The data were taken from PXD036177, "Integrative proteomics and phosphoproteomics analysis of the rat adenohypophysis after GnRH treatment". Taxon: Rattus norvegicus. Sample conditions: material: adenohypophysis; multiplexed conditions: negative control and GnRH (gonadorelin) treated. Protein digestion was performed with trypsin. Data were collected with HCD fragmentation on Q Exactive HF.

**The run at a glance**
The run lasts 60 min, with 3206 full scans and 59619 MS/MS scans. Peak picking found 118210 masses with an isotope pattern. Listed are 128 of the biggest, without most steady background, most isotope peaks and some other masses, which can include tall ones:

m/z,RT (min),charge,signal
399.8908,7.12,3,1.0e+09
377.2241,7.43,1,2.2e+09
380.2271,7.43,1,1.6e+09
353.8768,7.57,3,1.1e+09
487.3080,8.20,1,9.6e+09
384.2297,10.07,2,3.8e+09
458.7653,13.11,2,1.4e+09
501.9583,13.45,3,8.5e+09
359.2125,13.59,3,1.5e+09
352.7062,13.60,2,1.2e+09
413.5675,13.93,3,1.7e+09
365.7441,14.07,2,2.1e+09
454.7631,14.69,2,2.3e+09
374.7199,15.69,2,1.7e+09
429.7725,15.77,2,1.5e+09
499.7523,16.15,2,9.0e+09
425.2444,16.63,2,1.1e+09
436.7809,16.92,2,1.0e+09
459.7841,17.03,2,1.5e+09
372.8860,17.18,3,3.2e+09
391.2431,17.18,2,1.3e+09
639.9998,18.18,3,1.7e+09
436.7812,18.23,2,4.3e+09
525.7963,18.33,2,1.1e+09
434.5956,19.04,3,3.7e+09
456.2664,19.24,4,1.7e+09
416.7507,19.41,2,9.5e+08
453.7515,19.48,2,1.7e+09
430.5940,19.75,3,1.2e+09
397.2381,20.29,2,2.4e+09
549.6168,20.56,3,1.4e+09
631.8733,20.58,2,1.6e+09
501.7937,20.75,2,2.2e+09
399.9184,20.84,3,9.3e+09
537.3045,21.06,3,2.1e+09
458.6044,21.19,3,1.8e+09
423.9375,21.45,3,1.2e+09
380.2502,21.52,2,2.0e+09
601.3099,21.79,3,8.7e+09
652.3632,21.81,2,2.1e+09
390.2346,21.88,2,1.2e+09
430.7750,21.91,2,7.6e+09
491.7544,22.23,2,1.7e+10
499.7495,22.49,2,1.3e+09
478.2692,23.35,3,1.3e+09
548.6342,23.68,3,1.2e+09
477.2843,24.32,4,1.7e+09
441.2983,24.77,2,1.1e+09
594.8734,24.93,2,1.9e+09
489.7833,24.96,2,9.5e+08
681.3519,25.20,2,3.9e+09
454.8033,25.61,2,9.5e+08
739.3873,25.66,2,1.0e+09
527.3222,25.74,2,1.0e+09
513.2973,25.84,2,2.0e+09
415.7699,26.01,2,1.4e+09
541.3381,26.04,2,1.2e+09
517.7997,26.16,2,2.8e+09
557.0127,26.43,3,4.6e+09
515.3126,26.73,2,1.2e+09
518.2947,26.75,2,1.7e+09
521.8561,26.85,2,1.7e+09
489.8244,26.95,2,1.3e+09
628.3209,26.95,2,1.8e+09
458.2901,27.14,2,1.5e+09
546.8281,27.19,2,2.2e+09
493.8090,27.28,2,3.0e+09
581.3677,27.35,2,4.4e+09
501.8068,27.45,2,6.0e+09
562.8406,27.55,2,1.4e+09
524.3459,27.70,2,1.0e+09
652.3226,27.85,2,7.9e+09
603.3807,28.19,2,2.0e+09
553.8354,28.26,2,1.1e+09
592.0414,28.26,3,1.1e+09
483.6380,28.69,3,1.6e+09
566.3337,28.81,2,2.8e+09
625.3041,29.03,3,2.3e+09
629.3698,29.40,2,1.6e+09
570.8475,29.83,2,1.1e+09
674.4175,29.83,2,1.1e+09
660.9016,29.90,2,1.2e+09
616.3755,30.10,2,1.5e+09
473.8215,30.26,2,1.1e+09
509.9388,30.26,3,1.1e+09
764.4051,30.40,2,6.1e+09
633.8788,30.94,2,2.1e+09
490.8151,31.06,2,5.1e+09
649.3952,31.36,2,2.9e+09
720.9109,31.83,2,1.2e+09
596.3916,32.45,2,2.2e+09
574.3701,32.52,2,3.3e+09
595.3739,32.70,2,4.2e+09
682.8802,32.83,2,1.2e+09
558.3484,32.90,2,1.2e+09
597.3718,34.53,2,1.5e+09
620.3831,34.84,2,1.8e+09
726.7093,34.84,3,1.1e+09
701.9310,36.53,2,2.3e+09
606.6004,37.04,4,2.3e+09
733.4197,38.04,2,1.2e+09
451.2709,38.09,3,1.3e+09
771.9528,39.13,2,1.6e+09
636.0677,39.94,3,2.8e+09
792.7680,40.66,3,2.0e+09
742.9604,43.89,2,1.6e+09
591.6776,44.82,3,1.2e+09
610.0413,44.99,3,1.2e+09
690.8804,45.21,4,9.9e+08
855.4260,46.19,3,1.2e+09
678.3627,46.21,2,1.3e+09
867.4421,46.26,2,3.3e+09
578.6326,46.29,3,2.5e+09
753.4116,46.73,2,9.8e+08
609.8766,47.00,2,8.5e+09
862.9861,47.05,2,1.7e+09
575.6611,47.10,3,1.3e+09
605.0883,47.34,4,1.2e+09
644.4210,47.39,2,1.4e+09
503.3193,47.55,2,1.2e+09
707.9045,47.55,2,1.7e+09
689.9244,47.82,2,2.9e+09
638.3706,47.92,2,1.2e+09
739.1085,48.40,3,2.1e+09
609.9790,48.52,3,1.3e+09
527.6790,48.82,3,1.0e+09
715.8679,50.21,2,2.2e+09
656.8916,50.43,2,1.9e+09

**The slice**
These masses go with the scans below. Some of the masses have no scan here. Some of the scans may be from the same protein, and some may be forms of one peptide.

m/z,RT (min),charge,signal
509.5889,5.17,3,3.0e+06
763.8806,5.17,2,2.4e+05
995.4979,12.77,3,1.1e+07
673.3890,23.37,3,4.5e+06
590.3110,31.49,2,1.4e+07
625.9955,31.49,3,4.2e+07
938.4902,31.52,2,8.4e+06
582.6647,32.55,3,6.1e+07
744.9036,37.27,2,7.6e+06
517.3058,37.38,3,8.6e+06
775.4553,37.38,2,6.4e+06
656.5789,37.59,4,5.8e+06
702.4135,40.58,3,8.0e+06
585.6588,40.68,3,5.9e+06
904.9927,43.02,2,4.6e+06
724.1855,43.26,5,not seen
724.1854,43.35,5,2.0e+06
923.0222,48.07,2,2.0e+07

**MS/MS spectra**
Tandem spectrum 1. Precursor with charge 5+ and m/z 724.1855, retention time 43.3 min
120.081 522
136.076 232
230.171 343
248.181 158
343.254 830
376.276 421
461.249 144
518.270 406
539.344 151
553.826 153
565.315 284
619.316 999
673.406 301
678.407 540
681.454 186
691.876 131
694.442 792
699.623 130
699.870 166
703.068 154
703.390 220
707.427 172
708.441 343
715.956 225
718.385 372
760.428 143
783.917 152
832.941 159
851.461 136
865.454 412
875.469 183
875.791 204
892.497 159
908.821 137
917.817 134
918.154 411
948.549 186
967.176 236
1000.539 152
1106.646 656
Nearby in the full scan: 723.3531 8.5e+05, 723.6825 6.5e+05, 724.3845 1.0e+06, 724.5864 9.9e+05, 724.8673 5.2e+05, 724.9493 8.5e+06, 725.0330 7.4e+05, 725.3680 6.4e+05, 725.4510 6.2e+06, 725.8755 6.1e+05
Peptide: [TMT6plex]-YTALVDAEEK[TMT6plex]EDVK[TMT6plex]NC[Carbamidomethyl]AQFVTGSQAR (high)
Source protein: ATP synthase peripheral stalk subunit d, mitochondrial (Atp5pd, P31399)
Annotation: 461.25 (y4) | 518.27 (y5) | 619.32 (y6) | 718.39 (y7) | 865.45 (y8) | 565.32 (b3) | 678.41 (b4) | 892.50 (b6) | 760.43 (b14³⁺) | 875.47 (b17³⁺) | 918.15 (b18³⁺) | 967.18 (b19³⁺) | 120.08 (imm(F)) | 136.08 (imm(Y)) | 230.17 (whole tag)

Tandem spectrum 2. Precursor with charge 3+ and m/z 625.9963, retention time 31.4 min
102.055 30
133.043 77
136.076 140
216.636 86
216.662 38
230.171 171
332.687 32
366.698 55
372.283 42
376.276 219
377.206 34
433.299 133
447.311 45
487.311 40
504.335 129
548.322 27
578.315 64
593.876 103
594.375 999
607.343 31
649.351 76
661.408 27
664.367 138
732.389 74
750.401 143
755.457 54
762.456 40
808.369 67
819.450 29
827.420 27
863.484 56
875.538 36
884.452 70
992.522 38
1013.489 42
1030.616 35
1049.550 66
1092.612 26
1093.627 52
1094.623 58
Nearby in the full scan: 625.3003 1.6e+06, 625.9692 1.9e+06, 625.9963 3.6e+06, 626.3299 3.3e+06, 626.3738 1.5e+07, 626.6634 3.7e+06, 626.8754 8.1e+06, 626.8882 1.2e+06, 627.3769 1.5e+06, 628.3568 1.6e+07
Peptide: [TMT6plex]-YGQATIEGYC[Carbamidomethyl]QK[TMT6plex] (very high)
Source protein: Phosphoacetylglucosamine mutase (Pgm3, A6I1U8)
Annotation: 376.28 (y1) | 504.34 (y2) | 664.37 (y3) | 332.69 (y3²⁺) | 884.45 (y5) | 1013.49 (y6) | 578.32 (b3) | 649.35 (b4) | 750.40 (b5) | 863.48 (b6) | 992.52 (b7) | 1049.55 (b8) | 487.31 (y2-NH3) | 732.39 (b5-H2O) | 102.06 (imm(E)) | 133.04 (imm(C(cam))) | 136.08 (imm(Y)) | 230.17 (whole tag)
Apparently also in the isolation window: [TMT6plex]-M[Oxidation]ITIDGK[TMT6plex], 2+, precursor 626.37. Ions: 433.30 (y2) | 548.32 (y3) | 661.41 (y4) | 762.46 (y5) | 819.45 (b5) | 875.54 (y6)

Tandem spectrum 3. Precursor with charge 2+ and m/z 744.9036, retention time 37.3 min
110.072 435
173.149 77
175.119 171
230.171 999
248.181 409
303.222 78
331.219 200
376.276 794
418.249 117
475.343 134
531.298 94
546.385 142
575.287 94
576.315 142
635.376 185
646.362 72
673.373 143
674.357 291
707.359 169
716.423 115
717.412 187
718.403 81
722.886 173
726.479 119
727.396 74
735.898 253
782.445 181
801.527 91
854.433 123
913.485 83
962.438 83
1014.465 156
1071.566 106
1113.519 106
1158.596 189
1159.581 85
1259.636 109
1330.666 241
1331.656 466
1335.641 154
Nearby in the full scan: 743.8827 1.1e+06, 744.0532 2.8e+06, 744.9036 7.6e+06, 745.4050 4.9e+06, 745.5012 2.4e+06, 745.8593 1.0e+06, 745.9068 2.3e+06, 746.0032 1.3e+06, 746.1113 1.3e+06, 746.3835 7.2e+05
Peptide: [TMT6plex]-TSGTMFC[Carbamidomethyl]VK[TMT6plex] (very high)
Source protein: Complement C5 (C5, P08650)
Annotation: 376.28 (y1) | 475.34 (y2) | 635.38 (y3) | 782.45 (y4) | 913.49 (y5) | 1071.57 (y7) | 1158.60 (y8) | 331.22 (b1) | 418.25 (b2) | 576.32 (b4) | 707.36 (b5) | 854.43 (b6) | 1014.47 (b7) | 1113.52 (b8) | 303.22 (a1) | 735.90 (prec-H2O²⁺) | 230.17 (whole tag)

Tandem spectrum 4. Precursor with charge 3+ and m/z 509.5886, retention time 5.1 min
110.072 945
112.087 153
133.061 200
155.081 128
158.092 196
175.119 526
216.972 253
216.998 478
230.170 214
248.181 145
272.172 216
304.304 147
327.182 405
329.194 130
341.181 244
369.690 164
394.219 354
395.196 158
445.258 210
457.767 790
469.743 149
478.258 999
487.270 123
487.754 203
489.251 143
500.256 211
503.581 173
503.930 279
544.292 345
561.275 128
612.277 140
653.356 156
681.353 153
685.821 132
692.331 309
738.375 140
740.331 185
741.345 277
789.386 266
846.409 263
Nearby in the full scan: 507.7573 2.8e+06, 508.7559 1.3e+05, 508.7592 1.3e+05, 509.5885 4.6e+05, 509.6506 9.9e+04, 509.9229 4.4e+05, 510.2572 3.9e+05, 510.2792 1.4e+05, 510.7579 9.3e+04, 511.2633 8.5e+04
Peptide: [TMT6plex]-EQGHGPGSSSQAR (very high)
Source protein: Insulin-like growth factor 2 mRNA-binding protein 2 (Igf2bp2, A6JS60)
Annotation: 175.12 (y1) | 692.33 (y7) | 789.39 (y8) | 395.20 (y8²⁺) | 846.41 (y9) | 487.27 (b2) | 544.29 (b3) | 681.35 (b4) | 341.18 (b4²⁺) | 738.38 (b5) | 369.69 (b5²⁺) | 158.09 (y1-NH3) | 653.36 (a4) | 503.58 (prec-H2O³⁺) | 110.07 (imm(H)) | 112.09 (imm(R-NH3)) | 230.17 (whole tag)

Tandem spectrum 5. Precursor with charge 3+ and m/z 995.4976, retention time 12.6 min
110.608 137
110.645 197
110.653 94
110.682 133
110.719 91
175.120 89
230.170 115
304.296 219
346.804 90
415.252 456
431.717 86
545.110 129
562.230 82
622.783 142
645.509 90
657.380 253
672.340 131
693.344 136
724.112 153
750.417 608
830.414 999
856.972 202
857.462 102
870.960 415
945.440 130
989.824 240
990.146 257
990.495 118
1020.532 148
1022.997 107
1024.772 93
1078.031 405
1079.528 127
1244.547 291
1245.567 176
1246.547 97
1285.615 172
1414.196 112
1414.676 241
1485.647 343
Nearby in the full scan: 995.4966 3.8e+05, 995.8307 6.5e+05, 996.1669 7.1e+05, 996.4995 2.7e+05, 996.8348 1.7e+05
Peptide: unknown

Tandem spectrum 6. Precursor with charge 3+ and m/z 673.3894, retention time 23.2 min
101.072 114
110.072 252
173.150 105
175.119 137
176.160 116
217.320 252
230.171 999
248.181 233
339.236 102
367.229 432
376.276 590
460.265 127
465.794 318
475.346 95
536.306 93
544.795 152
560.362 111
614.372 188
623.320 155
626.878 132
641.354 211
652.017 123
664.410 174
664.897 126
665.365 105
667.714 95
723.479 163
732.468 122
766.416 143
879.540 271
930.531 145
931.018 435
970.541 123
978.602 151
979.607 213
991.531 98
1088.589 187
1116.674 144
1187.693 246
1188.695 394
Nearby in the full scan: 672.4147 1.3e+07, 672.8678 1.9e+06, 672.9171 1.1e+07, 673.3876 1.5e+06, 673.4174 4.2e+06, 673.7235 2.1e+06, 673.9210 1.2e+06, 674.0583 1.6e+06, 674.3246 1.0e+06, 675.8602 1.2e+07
Peptide: [TMT6plex]-SQQK[TMT6plex]PPQGMAMK[TMT6plex] (moderate)
Source protein: Phosphoacetylglucosamine mutase (Pgm3, A6I1U8), if the peptide is right
Annotation: 376.28 (y1) | 766.42 (y5) | 991.53 (y7) | 1088.59 (y8) | 544.80 (y8²⁺) | 465.79 (b4²⁺) | 626.88 (b7²⁺) | 667.71 (prec-NH3³⁺) | 101.07 (imm(Q)) | 230.17 (whole tag)

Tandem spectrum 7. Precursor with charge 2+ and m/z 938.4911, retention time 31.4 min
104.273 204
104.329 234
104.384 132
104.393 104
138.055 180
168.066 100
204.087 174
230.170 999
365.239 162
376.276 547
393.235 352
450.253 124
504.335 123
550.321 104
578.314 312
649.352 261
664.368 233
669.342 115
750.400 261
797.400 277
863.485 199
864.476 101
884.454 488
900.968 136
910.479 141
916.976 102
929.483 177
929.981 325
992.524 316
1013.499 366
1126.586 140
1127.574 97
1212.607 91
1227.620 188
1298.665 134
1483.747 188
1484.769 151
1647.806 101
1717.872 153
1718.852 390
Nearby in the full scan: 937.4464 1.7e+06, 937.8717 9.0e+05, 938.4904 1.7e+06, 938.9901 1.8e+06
Same neutral mass as scan 2, in a different charge state and at about the same time. The peaks in common include scan 2's b5, b6, b7, y1, y2, y3, y5 and y6.
Peptide: [TMT6plex]-YGQATIEGYC[Carbamidomethyl]QK[TMT6plex] (very high)
Source protein: Phosphoacetylglucosamine mutase (Pgm3, A6I1U8)
Annotation: 376.28 (y1) | 504.34 (y2) | 664.37 (y3) | 884.45 (y5) | 1013.50 (y6) | 1126.59 (y7) | 1227.62 (y8) | 1298.67 (y9) | 1483.75 (y11) | 393.24 (b1) | 450.25 (b2) | 578.31 (b3) | 649.35 (b4) | 750.40 (b5) | 863.49 (b6) | 992.52 (b7) | 1212.61 (b9) | 365.24 (a1) | 550.32 (a3) | 929.48 (prec-H2O²⁺) | 929.98 (prec-NH3²⁺) | 230.17 (whole tag)

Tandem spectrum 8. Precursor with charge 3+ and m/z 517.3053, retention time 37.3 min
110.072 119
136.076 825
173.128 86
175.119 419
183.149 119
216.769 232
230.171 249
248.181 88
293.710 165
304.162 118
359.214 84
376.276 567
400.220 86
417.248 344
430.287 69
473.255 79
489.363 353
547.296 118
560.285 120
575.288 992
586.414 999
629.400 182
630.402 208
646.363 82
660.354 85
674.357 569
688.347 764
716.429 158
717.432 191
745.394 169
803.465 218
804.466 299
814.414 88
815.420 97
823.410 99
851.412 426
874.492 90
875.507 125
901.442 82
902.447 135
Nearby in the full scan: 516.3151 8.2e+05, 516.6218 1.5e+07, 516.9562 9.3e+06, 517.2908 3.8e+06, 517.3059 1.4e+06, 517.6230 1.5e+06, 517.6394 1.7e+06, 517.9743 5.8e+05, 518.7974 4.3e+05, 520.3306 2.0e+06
Peptide: [TMT6plex]-ENSQYLPIK[TMT6plex] (very high)
Source protein: Complement C5 (C5, P08650)
Annotation: 376.28 (y1) | 489.36 (y2) | 586.41 (y3) | 293.71 (y3²⁺) | 359.21 (b1) | 473.26 (b2) | 560.29 (b3) | 688.35 (b4) | 851.41 (b5) | 660.35 (a4) | 823.41 (a5) | 136.08 (imm(Y)) | 230.17 (whole tag)

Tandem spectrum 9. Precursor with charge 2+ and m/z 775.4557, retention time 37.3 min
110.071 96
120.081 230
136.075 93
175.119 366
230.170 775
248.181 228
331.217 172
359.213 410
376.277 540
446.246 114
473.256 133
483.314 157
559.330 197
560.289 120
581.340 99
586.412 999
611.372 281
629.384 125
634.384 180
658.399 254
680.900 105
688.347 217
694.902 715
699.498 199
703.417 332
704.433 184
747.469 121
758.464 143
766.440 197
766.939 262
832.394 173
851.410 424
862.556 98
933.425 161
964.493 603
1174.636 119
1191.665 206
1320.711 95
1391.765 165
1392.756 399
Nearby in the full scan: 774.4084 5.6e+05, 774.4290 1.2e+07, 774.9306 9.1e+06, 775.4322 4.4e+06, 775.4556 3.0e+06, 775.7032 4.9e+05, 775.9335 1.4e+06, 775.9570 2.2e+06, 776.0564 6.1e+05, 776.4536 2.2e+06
Same neutral mass as scan 8, in a different charge state and at about the same time. Recurring here: scan 8's b1, b2, b3, b4, b5, y1 and y3.
Peptide: [TMT6plex]-ENSQYLPIK[TMT6plex] (very high)
Source protein: Complement C5 (C5, P08650)
Annotation: 376.28 (y1) | 586.41 (y3) | 699.50 (y4) | 862.56 (y5) | 359.21 (b1) | 473.26 (b2) | 560.29 (b3) | 688.35 (b4) | 851.41 (b5) | 964.49 (b6) | 1174.64 (b8) | 331.22 (a1) | 766.94 (prec-NH3²⁺) | 136.08 (imm(Y)) | 230.17 (whole tag)

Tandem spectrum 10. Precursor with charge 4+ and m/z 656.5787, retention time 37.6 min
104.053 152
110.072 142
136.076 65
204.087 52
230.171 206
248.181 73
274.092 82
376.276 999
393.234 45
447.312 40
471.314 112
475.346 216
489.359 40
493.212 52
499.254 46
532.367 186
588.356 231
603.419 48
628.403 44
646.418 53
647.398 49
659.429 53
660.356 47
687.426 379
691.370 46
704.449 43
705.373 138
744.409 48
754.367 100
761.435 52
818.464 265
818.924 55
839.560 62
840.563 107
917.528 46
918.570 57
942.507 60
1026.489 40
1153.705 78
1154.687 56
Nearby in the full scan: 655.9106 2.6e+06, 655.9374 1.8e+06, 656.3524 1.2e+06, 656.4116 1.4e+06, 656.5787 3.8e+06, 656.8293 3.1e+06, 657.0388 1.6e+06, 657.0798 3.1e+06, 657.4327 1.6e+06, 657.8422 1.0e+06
Peptide: [TMT6plex]-STIGVMVTAS[Phospho]HNPEEDNGVK[TMT6plex] (moderate); or [TMT6plex]-STIGVMVT[Phospho]ASHNPEEDNGVK[TMT6plex] (very low)
Source protein: Phosphoacetylglucosamine mutase (Pgm3, A6I1U8)
Annotation under the best match: 376.28 (y1) | 475.35 (y2) | 532.37 (y3) | 646.42 (y4) | 761.44 (y5) | 588.36 (b4) | 687.43 (b5) | 818.46 (b6) | 917.53 (b7) | 754.37 (b12²⁺) | 628.40 (y4-H2O) | 744.41 (y5-NH3) | 705.37 (b12-H3PO4²⁺) | 659.43 (a5) | 104.05 (imm(M)) | 110.07 (imm(H)) | 230.17 (whole tag)

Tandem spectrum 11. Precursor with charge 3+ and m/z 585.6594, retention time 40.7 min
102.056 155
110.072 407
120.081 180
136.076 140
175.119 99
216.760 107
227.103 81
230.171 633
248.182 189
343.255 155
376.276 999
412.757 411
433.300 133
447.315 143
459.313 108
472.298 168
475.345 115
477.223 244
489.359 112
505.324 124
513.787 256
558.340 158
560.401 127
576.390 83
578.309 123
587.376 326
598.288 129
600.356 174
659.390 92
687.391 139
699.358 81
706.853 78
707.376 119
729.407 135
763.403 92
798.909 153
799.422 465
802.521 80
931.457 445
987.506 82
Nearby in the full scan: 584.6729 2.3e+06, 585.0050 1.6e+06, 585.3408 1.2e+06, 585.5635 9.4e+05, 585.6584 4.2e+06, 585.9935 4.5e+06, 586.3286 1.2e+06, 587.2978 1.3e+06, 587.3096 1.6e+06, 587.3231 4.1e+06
Peptide: [TMT6plex]-LQEESDLELAK[TMT6plex], carrying a sodium ion in place of a proton (+21.982 Da) at an undetermined site (high)
Source protein: Eukaryotic translation initiation factor 3 subunit J (Eif3j, A0JPM9)
Annotation: 376.28 (y1) | 447.32 (y2) | 560.40 (y3) | 802.52 (y5) | 513.79 (y7²⁺) | 578.31 (y8²⁺) | 706.85 (y10²⁺) | 343.26 (b1) | 600.36 (b3) | 729.41 (b4) | 102.06 (imm(E)) | 230.17 (whole tag)

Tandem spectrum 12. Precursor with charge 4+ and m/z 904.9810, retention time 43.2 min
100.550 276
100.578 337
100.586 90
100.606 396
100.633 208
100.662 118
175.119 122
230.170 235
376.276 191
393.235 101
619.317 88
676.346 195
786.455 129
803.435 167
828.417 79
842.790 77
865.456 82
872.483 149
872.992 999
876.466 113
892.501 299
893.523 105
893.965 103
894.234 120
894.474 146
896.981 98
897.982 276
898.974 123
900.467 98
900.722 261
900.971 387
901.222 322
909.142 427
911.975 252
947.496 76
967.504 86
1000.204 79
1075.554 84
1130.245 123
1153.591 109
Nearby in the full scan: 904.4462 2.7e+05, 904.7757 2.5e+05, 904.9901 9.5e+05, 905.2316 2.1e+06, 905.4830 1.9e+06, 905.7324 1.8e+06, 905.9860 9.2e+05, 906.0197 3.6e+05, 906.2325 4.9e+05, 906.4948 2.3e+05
The same neutral mass as scan 1, in a different charge state and at about the same time. Recurring here: scan 1's b6, y6 and y8.
Peptide: [TMT6plex]-YTALVDAEEK[TMT6plex]EDVK[TMT6plex]NC[Carbamidomethyl]AQFVTGSQAR (high)
Source protein: ATP synthase peripheral stalk subunit d, mitochondrial (Atp5pd, P31399)
Annotation: 175.12 (y1) | 619.32 (y6) | 865.46 (y8) | 897.98 (y14²⁺) | 909.14 (y20³⁺) | 1075.55 (y25³⁺) | 393.24 (b1) | 892.50 (b6) | 911.98 (b12²⁺) | 1000.20 (b20³⁺) | 900.72 (prec-NH3⁴⁺) | 230.17 (whole tag) | 900.97 (prec-NH3⁴⁺ M+1) | 901.22 (prec-NH3⁴⁺ M+2)

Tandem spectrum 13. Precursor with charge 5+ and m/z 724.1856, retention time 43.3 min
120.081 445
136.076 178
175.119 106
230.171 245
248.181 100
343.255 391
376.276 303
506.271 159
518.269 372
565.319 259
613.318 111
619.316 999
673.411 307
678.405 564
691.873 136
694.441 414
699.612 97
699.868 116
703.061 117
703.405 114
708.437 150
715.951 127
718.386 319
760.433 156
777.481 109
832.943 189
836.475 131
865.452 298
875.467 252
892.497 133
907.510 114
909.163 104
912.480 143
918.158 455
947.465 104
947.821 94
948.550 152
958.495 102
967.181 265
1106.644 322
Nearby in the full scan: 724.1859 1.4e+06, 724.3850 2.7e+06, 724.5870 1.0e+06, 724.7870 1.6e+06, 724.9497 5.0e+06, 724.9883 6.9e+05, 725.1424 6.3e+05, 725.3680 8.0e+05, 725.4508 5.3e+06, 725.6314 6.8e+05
Same precursor as scan 1 and at about the same time. Shared peaks include scan 1's b14³⁺, b17³⁺, b18³⁺, b19³⁺, y5, y6, y7 and y8.
Peptide: [TMT6plex]-YTALVDAEEK[TMT6plex]EDVK[TMT6plex]NC[Carbamidomethyl]AQFVTGSQAR (high)
Source protein: ATP synthase peripheral stalk subunit d, mitochondrial (Atp5pd, P31399)
Annotation: 175.12 (y1) | 518.27 (y5) | 619.32 (y6) | 718.39 (y7) | 865.45 (y8) | 565.32 (b3) | 678.41 (b4) | 777.48 (b5) | 892.50 (b6) | 760.43 (b14³⁺) | 875.47 (b17³⁺) | 918.16 (b18³⁺) | 967.18 (b19³⁺) | 120.08 (imm(F)) | 136.08 (imm(Y)) | 230.17 (whole tag)

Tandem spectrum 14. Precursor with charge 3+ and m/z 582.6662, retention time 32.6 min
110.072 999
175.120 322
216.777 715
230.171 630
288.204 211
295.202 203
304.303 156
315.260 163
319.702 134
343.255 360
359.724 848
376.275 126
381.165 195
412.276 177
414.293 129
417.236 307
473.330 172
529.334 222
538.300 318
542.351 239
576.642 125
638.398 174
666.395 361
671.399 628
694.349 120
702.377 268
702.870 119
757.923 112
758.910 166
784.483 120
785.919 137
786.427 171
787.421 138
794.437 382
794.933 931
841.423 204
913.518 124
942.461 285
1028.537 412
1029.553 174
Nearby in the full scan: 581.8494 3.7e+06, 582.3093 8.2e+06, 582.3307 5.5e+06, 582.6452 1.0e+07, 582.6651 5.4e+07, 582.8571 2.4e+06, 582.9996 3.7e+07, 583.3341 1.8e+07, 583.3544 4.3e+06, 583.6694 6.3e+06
Peptide: [TMT6plex]-LAQELEDEK[TMT6plex]GR (very high)
Source protein: Phosphoacetylglucosamine mutase (Pgm3, A6I1U8)
Annotation: 175.12 (y1) | 295.20 (y3²⁺) | 359.72 (y4²⁺) | 417.24 (y5²⁺) | 538.30 (y7²⁺) | 702.38 (y10²⁺) | 343.26 (b1) | 414.29 (b2) | 542.35 (b3) | 671.40 (b4) | 784.48 (b5) | 913.52 (b6) | 1028.54 (b7) | 757.92 (b9²⁺) | 786.43 (b10²⁺) | 315.26 (a1) | 230.17 (whole tag)

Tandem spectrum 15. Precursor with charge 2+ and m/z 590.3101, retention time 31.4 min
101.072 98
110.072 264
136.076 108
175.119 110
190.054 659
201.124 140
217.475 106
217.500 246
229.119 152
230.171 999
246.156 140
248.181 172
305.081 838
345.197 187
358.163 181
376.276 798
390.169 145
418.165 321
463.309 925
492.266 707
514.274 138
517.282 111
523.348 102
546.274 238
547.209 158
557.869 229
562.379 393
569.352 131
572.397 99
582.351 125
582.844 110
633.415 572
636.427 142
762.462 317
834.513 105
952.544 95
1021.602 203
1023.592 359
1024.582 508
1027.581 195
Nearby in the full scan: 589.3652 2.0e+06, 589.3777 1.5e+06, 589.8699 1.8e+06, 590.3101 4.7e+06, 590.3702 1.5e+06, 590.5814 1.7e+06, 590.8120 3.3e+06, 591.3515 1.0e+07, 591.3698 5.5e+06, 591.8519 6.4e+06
Peptide: [Acetyl]-M[Oxidation]DLEAVSK[TMT6plex] (very high)
Source protein: Phosphoacetylglucosamine mutase (Pgm3, A6I1U8)
Annotation: 376.28 (y1) | 463.31 (y2) | 562.38 (y3) | 633.42 (y4) | 762.46 (y5) | 190.05 (b1) | 305.08 (b2) | 418.17 (b3) | 547.21 (b4) | 390.17 (a3) | 201.12 (internal-DL-CO) | 229.12 (internal-DL) | 358.16 (internal-DLE) | 230.17 (whole tag)

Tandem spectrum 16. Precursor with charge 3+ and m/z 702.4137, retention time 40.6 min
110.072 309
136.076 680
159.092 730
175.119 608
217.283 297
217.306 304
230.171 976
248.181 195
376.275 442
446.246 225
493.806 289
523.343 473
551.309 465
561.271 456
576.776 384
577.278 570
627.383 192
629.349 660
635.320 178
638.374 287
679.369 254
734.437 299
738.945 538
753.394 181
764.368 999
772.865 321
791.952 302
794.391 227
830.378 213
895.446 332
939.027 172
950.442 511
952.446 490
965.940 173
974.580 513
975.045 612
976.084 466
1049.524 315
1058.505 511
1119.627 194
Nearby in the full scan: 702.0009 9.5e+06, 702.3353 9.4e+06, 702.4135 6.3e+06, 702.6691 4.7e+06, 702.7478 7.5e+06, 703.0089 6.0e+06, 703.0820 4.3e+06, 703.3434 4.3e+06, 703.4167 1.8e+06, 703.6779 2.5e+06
Peptide: [TMT6plex]-ANVDK[TMT6plex]PGLVDDFK[TMT6plex] (very high)
Source protein: ATP synthase peripheral stalk subunit d, mitochondrial (Atp5pd, P31399)
Annotation: 376.28 (y1) | 523.34 (y2) | 638.37 (y3) | 753.39 (y4) | 1119.63 (y8) | 738.95 (y9²⁺) | 629.35 (b4) | 493.81 (b5²⁺) | 627.38 (b8²⁺) | 734.44 (b10²⁺) | 791.95 (b11²⁺) | 551.31 (y8-H2O²⁺) | 230.17 (whole tag)

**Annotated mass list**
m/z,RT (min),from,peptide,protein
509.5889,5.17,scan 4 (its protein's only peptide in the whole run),[TMT6plex]-EQGHGPGSSSQAR,Igf2bp2 (rests on one peptide)
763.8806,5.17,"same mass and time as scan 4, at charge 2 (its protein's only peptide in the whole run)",[TMT6plex]-EQGHGPGSSSQAR,Igf2bp2 (rests on one peptide)
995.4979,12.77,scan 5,unknown,-
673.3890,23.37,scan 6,[TMT6plex]-SQQK[TMT6plex]PPQGMAMK[TMT6plex] (uncertain),"Pgm3, if the peptide is right"
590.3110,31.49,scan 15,[Acetyl]-M[Oxidation]DLEAVSK[TMT6plex],Pgm3
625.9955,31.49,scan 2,[TMT6plex]-YGQATIEGYC[Carbamidomethyl]QK[TMT6plex],Pgm3
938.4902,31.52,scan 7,[TMT6plex]-YGQATIEGYC[Carbamidomethyl]QK[TMT6plex],Pgm3
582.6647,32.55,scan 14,[TMT6plex]-LAQELEDEK[TMT6plex]GR,Pgm3
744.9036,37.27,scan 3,[TMT6plex]-TSGTMFC[Carbamidomethyl]VK[TMT6plex],C5
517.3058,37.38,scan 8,[TMT6plex]-ENSQYLPIK[TMT6plex],C5
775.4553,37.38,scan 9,[TMT6plex]-ENSQYLPIK[TMT6plex],C5
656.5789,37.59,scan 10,[TMT6plex]-STIGVMVTAS[Phospho]HNPEEDNGVK[TMT6plex] (site uncertain),Pgm3
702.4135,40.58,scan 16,[TMT6plex]-ANVDK[TMT6plex]PGLVDDFK[TMT6plex],Atp5pd
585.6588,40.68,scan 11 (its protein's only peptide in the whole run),[TMT6plex]-LQEESDLELAK[TMT6plex] with a sodium ion in place of a proton (+21.982 Da) (unlocalised),Eif3j (rests on one peptide)
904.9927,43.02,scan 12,[TMT6plex]-YTALVDAEEK[TMT6plex]EDVK[TMT6plex]NC[Carbamidomethyl]AQFVTGSQAR,Atp5pd
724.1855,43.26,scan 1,[TMT6plex]-YTALVDAEEK[TMT6plex]EDVK[TMT6plex]NC[Carbamidomethyl]AQFVTGSQAR,Atp5pd
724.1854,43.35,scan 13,[TMT6plex]-YTALVDAEEK[TMT6plex]EDVK[TMT6plex]NC[Carbamidomethyl]AQFVTGSQAR,Atp5pd
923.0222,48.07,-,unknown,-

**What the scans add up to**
- Scans 1, 12, 13 and 16: 2 peptides of ATP synthase peripheral stalk subunit d, mitochondrial (Atp5pd, P31399). These scans cover residues 59-71 and 86-111 of its 161 residues.
- Scans 2, 7, 10, 14 and 15: 4 peptides of Phosphoacetylglucosamine mutase (Pgm3, A6I1U8). These scans cover residues 1-8, 55-74, 175-186 and 390-400 of its 552 residues. Scan 6 may belong here too.
- Scans 3, 8 and 9: 2 peptides of Complement C5 (C5, P08650). These scans cover residues 854-862 and 1124-1132 of its 1681 residues.